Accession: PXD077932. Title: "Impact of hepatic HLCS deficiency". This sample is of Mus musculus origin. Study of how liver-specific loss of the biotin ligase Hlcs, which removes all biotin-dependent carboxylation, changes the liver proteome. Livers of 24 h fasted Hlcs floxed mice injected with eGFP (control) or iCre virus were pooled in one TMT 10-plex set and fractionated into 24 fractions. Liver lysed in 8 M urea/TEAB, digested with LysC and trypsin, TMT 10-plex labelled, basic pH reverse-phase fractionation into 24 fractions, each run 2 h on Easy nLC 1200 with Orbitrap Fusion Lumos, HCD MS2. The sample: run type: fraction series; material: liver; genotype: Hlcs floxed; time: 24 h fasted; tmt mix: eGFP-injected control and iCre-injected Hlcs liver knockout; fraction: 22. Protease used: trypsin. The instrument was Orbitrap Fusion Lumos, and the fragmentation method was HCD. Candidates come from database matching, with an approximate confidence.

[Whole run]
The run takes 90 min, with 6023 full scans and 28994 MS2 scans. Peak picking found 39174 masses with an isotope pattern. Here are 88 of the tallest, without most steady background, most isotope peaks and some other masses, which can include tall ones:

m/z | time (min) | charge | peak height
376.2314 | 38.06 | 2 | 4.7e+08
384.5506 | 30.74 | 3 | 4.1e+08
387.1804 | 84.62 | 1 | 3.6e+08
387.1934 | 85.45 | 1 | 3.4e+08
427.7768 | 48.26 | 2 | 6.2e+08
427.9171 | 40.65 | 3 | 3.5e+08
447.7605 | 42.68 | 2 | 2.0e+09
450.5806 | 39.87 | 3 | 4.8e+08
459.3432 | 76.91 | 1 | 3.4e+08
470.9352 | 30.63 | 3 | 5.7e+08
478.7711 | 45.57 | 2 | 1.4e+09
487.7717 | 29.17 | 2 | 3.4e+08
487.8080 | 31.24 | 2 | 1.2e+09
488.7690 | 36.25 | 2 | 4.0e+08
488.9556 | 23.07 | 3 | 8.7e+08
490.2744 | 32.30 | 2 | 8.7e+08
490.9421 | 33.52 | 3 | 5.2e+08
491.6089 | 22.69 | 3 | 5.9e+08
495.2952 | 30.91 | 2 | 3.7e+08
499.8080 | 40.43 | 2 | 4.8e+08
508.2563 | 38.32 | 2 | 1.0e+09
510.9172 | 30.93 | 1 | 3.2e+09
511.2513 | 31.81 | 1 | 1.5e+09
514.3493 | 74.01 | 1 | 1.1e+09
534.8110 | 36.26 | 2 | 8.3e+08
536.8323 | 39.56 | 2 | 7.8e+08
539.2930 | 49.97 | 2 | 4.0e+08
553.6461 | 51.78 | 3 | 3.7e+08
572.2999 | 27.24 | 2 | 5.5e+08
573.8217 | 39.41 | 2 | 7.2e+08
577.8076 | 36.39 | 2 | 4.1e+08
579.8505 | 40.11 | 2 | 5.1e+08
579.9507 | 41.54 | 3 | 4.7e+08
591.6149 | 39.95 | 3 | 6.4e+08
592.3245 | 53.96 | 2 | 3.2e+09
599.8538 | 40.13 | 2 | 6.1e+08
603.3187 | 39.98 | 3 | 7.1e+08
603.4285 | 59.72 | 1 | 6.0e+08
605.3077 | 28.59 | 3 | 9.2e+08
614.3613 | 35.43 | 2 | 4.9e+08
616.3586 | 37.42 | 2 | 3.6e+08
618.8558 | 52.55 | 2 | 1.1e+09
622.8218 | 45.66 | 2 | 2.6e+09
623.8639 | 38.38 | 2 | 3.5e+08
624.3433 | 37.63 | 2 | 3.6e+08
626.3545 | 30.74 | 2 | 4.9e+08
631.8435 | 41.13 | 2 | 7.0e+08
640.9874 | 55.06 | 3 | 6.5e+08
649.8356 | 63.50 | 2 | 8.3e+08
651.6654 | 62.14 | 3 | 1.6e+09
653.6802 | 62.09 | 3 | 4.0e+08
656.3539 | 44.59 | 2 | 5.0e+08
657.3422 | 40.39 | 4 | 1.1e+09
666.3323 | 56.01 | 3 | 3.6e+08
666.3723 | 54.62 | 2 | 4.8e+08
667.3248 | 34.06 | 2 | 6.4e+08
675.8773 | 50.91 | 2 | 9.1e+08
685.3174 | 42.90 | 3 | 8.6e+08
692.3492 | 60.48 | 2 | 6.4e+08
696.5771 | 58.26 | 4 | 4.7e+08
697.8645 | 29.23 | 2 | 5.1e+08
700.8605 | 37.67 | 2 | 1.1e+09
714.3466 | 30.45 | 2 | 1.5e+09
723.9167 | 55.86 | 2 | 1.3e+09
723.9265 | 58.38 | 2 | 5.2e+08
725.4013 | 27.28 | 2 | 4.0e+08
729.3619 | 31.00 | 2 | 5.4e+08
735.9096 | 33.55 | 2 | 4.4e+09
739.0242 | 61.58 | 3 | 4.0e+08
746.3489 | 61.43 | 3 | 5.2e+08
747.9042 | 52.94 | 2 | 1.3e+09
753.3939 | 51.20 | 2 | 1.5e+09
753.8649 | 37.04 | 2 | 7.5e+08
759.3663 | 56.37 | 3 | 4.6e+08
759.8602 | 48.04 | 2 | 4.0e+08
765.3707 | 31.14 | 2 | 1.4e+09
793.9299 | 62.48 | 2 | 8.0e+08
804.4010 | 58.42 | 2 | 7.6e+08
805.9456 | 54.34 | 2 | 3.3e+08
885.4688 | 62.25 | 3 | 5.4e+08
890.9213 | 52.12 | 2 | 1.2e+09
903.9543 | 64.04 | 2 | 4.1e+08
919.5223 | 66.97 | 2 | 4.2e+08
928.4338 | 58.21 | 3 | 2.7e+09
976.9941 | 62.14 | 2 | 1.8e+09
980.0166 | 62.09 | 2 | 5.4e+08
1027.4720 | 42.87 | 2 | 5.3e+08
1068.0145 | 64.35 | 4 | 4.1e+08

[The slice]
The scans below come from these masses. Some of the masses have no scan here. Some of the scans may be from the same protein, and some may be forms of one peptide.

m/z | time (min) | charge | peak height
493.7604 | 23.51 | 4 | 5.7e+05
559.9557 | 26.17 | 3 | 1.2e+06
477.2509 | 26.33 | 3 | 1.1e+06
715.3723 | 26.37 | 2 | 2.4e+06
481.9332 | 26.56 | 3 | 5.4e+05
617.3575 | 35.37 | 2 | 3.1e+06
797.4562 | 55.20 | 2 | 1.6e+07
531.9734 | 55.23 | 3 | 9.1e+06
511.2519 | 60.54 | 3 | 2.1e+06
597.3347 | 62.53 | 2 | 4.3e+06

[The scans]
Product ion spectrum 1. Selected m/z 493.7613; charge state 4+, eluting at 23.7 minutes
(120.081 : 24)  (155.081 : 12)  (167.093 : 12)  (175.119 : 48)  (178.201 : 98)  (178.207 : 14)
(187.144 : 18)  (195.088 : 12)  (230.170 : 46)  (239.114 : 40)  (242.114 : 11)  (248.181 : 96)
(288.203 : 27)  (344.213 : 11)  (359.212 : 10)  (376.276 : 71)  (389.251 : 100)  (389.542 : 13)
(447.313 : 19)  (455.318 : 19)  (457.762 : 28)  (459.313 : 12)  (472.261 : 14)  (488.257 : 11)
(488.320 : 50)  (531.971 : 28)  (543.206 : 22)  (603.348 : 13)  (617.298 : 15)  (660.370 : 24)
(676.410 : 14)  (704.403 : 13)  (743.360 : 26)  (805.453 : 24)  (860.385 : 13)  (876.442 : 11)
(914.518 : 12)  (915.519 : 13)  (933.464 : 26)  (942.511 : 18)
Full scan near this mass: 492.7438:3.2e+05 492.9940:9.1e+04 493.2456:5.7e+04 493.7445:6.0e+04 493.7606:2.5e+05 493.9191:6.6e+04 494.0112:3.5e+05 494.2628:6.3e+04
ID: (tmt)-THVTHHPGSEGDVTLR (confidence 0.99)
Source protein: H-2 class I histocompatibility antigen, Q10 alpha chain (H2-Q10, P01898)
Annotation: 175.119: y1, 230.170: cleaved tag, 242.114: int. PGS, 288.203: y2, 389.251: y3, 488.320: y4, 543.206: int. PGSEGD, 603.348: y5, 660.370: y6, 805.453: b5, 876.442: y8, 914.518: a6, 915.519: a6 isotope, 933.464: y9, 942.511: b6

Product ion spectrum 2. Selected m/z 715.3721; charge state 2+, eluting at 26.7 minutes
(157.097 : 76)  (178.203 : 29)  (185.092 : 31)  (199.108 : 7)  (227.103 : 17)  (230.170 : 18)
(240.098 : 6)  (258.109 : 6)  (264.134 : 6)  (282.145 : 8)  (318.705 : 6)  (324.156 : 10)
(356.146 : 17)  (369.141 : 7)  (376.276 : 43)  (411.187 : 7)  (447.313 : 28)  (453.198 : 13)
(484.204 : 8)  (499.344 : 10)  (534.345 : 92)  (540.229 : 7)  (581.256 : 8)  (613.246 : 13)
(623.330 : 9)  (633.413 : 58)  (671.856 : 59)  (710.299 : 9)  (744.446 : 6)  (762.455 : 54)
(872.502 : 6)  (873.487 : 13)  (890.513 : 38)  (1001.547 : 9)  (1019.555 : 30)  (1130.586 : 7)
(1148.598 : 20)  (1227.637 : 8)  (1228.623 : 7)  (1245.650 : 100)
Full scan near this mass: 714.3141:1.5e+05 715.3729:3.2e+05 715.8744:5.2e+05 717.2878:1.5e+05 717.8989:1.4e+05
ID: SPPEEQEVSAK(tmt) (confidence 0.99)
Source protein: Calcium-independent phospholipase A2-gamma (Pnpla8, Q8K1N1)
Annotation: 157.097: a2, 185.092: b2, 199.108: int. PE-CO, 227.103: int. PE, 230.170: cleaved tag, 240.098: int. EQ-H2O, 258.109: int. EQ, 264.134: b3-H2O, 282.145: b3, 324.156: int. PPE, 356.146: int. PEE, 376.276: y1, 411.187: b4, 447.313: y2, 453.198: int. PPEE, 484.204: int. PEEQ, 534.345: y3, 540.229: b5, 581.256: int. PPEEQ, 613.246: int. PEEQE, 623.330: y9 2+, 633.413: y4, 671.856: y10 2+, 710.299: int. PPEEQE, 744.446: y5-H2O, 762.455: y5, 872.502: y6-H2O, 873.487: y6-NH3, 890.513: y6, 1001.547: y7-H2O, 1019.555: y7, 1130.586: y8-H2O, 1148.598: y8, 1227.637: y9-H2O, 1228.623: y9-NH3, 1245.650: y9

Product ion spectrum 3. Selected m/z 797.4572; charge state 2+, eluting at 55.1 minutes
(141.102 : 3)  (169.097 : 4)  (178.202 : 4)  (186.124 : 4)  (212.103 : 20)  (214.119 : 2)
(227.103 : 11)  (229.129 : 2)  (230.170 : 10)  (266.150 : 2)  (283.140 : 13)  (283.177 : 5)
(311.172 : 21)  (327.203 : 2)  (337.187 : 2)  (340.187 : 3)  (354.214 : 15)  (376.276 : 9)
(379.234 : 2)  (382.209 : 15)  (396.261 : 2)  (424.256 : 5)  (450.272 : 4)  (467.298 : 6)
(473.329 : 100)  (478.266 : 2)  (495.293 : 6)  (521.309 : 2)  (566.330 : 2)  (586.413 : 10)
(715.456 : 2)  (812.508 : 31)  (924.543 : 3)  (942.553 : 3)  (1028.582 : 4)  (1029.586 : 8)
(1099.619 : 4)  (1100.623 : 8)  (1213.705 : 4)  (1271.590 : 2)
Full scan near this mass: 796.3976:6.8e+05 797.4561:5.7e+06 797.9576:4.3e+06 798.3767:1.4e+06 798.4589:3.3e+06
ID: APNVLASEPEIPK(tmt) (confidence 0.99)
Source protein: Adenylate kinase 2, mitochondrial (Ak2, Q9WTP6)
Annotation: 141.102: a2, 169.097: b2, 186.124: int. NV-CO, 212.103: int. PN, 214.119: int. NV, 227.103: int. EP, 230.170: cleaved tag, 283.140: b3, 311.172: int. PNV, 327.203: int. NVL, 340.187: int. PEI, 354.214: a4, 376.276: y1, 382.209: b4, 424.256: int. PNVL, 467.298: a5, 473.329: y2, 478.266: b5-NH3, 495.293: b5, 566.330: b6, 586.413: y3, 715.456: y4, 812.508: y5, 1028.582: y7, 1099.619: y8

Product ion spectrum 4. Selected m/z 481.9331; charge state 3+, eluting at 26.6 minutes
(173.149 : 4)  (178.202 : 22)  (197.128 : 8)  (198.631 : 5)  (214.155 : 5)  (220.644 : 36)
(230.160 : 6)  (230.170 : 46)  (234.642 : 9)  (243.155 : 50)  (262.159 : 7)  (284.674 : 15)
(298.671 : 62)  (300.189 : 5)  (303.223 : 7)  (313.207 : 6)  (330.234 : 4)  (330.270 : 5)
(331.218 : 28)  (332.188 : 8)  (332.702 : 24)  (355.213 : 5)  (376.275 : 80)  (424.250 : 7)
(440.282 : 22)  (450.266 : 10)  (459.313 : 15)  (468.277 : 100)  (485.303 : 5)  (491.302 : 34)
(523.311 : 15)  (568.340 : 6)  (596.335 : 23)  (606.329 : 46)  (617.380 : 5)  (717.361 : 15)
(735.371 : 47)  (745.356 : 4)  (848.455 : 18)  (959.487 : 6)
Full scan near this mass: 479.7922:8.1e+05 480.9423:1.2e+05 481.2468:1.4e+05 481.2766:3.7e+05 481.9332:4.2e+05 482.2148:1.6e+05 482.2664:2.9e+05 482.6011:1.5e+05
ID: (tmt)-THQLEDDK(tmt) (confidence 0.99)
Source protein: Thyroid hormone receptor interactor 11 (Trip11, B2RY51)
Annotation: 230.170: cleaved tag, 234.642: b2 2+, 298.671: b3 2+, 303.223: a1, 331.218: b1, 355.213: b4 2+, 376.275: y1, 440.282: a2, 450.266: b2-H2O, 468.277: b2, 491.302: y2, 568.340: a3, 596.335: b3, 606.329: y3, 717.361: y4-H2O, 735.371: y4, 848.455: y5, 959.487: y6-NH3

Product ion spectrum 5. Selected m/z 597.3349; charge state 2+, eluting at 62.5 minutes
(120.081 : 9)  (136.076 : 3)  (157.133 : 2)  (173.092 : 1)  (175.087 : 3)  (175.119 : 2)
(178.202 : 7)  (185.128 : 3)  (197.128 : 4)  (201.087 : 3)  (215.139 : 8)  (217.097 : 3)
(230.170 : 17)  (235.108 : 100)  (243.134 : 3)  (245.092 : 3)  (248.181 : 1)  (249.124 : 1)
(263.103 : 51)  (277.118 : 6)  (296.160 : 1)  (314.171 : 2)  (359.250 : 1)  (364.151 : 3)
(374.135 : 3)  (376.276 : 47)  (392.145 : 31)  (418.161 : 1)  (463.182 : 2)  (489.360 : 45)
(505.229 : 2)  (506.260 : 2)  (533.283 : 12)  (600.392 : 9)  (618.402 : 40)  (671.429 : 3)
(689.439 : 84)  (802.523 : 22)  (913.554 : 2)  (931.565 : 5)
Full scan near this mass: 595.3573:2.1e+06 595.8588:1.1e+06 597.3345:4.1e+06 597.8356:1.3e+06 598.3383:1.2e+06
ID: DFEIAELK(tmt) (confidence 0.99)
Source protein: Thyroid hormone receptor interactor 11 (Trip11, B2RY51)
Annotation: 120.081: immonium F, 157.133: int. IA-CO, 173.092: int. AE-CO, 185.128: int. IA, 201.087: int. AE, 215.139: int. EI-CO, 230.170: cleaved tag, 235.108: a2, 243.134: int. EI, 245.092: b2-H2O, 249.124: int. FE-CO, 263.103: b2, 277.118: int. FE, 296.160: int. EIA-H2O, 314.171: int. EIA, 359.250: y1-NH3, 364.151: a3, 374.135: b3-H2O, 376.276: y1, 392.145: b3, 489.360: y2, 505.229: b4, 600.392: y3-H2O, 618.402: y3, 671.429: y4-H2O, 689.439: y4, 802.523: y5, 913.554: y6-H2O, 931.565: y6

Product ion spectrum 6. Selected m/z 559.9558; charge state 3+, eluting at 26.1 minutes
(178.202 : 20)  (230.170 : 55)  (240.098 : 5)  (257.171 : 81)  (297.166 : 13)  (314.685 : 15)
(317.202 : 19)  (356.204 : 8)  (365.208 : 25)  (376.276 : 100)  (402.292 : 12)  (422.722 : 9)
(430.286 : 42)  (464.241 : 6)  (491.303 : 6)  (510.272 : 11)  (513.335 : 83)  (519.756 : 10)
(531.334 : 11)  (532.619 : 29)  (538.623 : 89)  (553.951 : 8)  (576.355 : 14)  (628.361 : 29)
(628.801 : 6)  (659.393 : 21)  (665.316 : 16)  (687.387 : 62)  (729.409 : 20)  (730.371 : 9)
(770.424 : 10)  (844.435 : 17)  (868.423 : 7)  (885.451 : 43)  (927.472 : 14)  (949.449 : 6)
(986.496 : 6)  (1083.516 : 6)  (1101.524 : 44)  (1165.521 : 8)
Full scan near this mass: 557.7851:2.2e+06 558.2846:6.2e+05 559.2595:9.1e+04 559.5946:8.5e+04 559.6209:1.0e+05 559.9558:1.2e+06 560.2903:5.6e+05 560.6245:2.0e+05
ID: (tmt)-SIEQM(ox)DTDHK(tmt) (confidence 0.99)
Source protein: Thyroid hormone receptor interactor 11 (Trip11, B2RY51)
Annotation: 230.170: cleaved tag, 257.171: y2 2+, 314.685: y3 2+, 317.202: b1, 356.204: y4-H2O 2+, 365.208: y4 2+, 376.276: y1, 402.292: a2, 422.722: y5 2+, 430.286: b2, 513.335: y2, 531.334: a3, 538.623: precursor-CH4SO 3+, 553.951: precursor-H2O 3+, 628.361: y3, 659.393: a4, 687.387: b4, 729.409: y4, 770.424: b5-CH4SO, 844.435: y5, 885.451: b6-CH4SO, 927.472: y6-CH4SO, 949.449: b6, 986.496: b7-CH4SO, 1101.524: y7-H2O, 1165.521: b8

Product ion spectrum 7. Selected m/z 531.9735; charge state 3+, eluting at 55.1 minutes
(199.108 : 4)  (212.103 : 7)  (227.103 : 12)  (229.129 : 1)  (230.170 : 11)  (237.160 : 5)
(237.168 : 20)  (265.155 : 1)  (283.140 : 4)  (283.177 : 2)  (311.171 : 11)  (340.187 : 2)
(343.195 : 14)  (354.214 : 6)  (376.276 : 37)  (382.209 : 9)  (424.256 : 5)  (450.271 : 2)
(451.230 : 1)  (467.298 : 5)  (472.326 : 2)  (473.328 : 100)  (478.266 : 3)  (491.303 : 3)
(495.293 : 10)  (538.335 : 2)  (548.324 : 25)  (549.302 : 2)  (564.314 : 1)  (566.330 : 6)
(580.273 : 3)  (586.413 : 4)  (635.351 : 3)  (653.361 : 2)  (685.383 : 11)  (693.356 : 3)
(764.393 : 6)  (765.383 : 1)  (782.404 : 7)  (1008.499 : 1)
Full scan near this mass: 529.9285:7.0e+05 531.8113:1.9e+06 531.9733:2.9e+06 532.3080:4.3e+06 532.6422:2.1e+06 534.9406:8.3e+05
The same neutral mass as scan 3, at another charge and at about the same time. The peaks in common include that scan's b3, b4, b5, b6, y1, y2 and y3.
ID: APNVLASEPEIPK(tmt) (confidence 0.99)
Source protein: Adenylate kinase 2, mitochondrial (Ak2, Q9WTP6)
Annotation: 199.108: int. EP-CO, 212.103: int. PN, 227.103: int. EP, 230.170: cleaved tag, 237.168: y2 2+, 283.140: b3, 311.171: int. PNV, 340.187: int. PEI, 354.214: a4, 376.276: y1, 382.209: b4, 424.256: int. PNVL, 467.298: a5, 473.328: y2, 478.266: b5-NH3, 495.293: b5, 538.335: a6, 548.324: b6-H2O, 549.302: b6-NH3, 566.330: b6, 586.413: y3, 635.351: b7-H2O, 653.361: b7, 764.393: b8-H2O, 765.383: b8-NH3, 782.404: b8, 1008.499: b10

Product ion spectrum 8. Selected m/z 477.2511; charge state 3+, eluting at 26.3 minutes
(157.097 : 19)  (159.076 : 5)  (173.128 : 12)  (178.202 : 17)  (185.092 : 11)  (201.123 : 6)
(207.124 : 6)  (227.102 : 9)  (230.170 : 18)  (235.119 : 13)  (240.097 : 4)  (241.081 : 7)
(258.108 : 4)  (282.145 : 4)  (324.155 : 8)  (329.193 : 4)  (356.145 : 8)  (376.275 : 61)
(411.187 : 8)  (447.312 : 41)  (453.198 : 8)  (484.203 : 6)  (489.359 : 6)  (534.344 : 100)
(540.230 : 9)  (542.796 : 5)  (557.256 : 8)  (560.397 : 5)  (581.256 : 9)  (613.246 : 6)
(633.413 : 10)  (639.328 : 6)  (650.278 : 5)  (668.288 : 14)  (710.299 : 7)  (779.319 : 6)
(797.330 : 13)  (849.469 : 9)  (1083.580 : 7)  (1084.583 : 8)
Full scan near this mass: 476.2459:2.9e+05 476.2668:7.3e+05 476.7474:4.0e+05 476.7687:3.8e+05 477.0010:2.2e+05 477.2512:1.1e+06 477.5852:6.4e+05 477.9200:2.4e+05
Same neutral mass as scan 2, at another charge and at about the same time. The peaks in common include scan 2's b2, b3, b4, b5, y1, y2, y3 and y4.
ID: SPPEEQEVSAK(tmt) (confidence 0.99)
Source protein: Calcium-independent phospholipase A2-gamma (Pnpla8, Q8K1N1)
Annotation: 157.097: a2, 159.076: int. SA, 185.092: b2, 227.102: int. PE, 230.170: cleaved tag, 240.097: int. EQ-H2O, 258.108: int. EQ, 282.145: b3, 324.155: int. PPE, 356.145: int. PEE, 376.275: y1, 411.187: b4, 447.312: y2, 453.198: int. PPEE, 484.203: int. PEEQ, 534.344: y3, 540.230: b5, 581.256: int. PPEEQ, 613.246: int. PEEQE, 633.413: y4, 650.278: b6-H2O, 668.288: b6, 710.299: int. PPEEQE, 779.319: b7-H2O, 797.330: b7

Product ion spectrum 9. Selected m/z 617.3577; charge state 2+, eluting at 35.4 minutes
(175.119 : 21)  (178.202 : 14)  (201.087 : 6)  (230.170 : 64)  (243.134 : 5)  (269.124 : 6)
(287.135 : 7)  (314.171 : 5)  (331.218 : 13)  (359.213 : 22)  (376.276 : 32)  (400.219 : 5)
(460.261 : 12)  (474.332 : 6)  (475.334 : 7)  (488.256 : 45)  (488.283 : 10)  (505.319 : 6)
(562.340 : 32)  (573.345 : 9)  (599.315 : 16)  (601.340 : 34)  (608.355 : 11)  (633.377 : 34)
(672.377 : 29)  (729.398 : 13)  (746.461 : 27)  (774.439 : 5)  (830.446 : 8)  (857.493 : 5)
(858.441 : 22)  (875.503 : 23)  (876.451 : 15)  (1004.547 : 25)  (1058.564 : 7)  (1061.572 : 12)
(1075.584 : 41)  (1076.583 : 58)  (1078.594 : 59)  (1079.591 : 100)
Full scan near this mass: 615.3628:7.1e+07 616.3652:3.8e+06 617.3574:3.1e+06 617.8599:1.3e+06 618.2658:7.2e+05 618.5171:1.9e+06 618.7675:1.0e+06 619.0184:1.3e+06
ID: (tmt)-EELAGEK(tmt) (confidence 0.99)
Source protein: Thyroid hormone receptor interactor 11 (Trip11, B2RY51)
Annotation: 230.170: cleaved tag, 243.134: int. EL, 314.171: int. ELA, 331.218: a1, 359.213: b1, 376.276: y1, 460.261: a2, 488.256: b2, 505.319: y2, 562.340: y3, 573.345: a3, 601.340: b3, 608.355: precursor-H2O 2+, 633.377: y4, 672.377: b4, 729.398: b5, 746.461: y5, 830.446: a6, 857.493: y6-H2O, 858.441: b6, 875.503: y6

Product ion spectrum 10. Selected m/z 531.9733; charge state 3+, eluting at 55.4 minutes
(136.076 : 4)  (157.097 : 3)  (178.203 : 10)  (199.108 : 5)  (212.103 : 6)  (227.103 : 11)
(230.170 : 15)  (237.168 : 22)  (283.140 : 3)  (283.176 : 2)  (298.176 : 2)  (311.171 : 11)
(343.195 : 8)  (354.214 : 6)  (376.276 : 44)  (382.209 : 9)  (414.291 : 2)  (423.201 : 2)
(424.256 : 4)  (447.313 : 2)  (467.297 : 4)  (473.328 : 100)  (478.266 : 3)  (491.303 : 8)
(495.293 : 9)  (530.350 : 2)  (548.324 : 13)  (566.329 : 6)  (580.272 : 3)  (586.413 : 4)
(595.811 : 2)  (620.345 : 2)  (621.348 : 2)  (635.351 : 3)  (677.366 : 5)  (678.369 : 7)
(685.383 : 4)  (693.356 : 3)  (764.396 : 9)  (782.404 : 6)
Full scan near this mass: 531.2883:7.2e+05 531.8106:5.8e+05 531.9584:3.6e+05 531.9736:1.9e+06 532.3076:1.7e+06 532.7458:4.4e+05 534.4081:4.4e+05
The same precursor as scan 7 and at about the same time. Recurring here: scan 7's b4, b5, b6, b8, y1, y2, y2 2+ and y3.
ID: APNVLASEPEIPK(tmt) (confidence 0.99)
Source protein: Adenylate kinase 2, mitochondrial (Ak2, Q9WTP6)
Annotation: 199.108: int. EP-CO, 212.103: int. PN, 227.103: int. EP, 230.170: cleaved tag, 237.168: y2 2+, 283.140: b3, 311.171: int. PNV, 354.214: a4, 376.276: y1, 382.209: b4, 424.256: int. PNVL, 467.297: a5, 473.328: y2, 478.266: b5-NH3, 495.293: b5, 548.324: b6-H2O, 566.329: b6, 586.413: y3, 635.351: b7-H2O, 764.396: b8-H2O, 782.404: b8

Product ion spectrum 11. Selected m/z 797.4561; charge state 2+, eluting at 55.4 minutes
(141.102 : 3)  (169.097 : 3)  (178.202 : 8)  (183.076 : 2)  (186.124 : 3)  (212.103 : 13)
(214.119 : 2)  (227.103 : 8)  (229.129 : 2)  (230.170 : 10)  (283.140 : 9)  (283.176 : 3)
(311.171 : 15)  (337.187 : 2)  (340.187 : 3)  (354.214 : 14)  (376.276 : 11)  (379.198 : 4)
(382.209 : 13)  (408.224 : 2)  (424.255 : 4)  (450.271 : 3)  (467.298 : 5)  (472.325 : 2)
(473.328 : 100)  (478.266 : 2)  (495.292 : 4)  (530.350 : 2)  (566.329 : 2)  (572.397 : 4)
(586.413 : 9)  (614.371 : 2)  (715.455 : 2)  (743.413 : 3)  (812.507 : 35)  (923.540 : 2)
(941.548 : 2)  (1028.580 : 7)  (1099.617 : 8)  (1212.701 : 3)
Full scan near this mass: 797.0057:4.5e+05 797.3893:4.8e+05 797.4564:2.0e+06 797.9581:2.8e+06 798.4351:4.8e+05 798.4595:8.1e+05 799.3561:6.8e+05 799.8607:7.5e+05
Same neutral mass as scan 10, in a different charge state and at about the same time. Recurring here: scan 10's b3, b4, b5, b6, y1, y2 and y3.
ID: APNVLASEPEIPK(tmt) (confidence 0.99)
Source protein: Adenylate kinase 2, mitochondrial (Ak2, Q9WTP6)
Annotation: 141.102: a2, 169.097: b2, 186.124: int. NV-CO, 212.103: int. PN, 214.119: int. NV, 227.103: int. EP, 230.170: cleaved tag, 283.140: b3, 311.171: int. PNV, 340.187: int. PEI, 354.214: a4, 376.276: y1, 382.209: b4, 424.255: int. PNVL, 467.298: a5, 473.328: y2, 478.266: b5-NH3, 495.292: b5, 566.329: b6, 586.413: y3, 715.455: y4, 812.507: y5, 923.540: y6-H2O, 941.548: y6, 1028.580: y7, 1099.617: y8, 1212.701: y9

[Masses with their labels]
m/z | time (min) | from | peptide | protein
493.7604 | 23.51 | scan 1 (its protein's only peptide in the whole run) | (tmt)-THVTHHPGSEGDVTLR | H2-Q10 (rests on one peptide)
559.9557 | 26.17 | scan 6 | (tmt)-SIEQM(ox)DTDHK(tmt) | Trip11
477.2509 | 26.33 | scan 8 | SPPEEQEVSAK(tmt) | Pnpla8
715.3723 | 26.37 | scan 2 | SPPEEQEVSAK(tmt) | Pnpla8
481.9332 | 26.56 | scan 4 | (tmt)-THQLEDDK(tmt) | Trip11
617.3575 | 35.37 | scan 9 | (tmt)-EELAGEK(tmt) | Trip11
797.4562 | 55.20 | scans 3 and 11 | APNVLASEPEIPK(tmt) | Ak2
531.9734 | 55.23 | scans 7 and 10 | APNVLASEPEIPK(tmt) | Ak2
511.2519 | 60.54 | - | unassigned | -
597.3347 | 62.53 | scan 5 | DFEIAELK(tmt) | Trip11

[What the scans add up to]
- Scans 4, 5, 6 and 9: 4 peptides of Thyroid hormone receptor interactor 11 (Trip11, B2RY51). These scans cover residues 534-540, 543-550, 769-776 and 778-787 of its 1976 residues.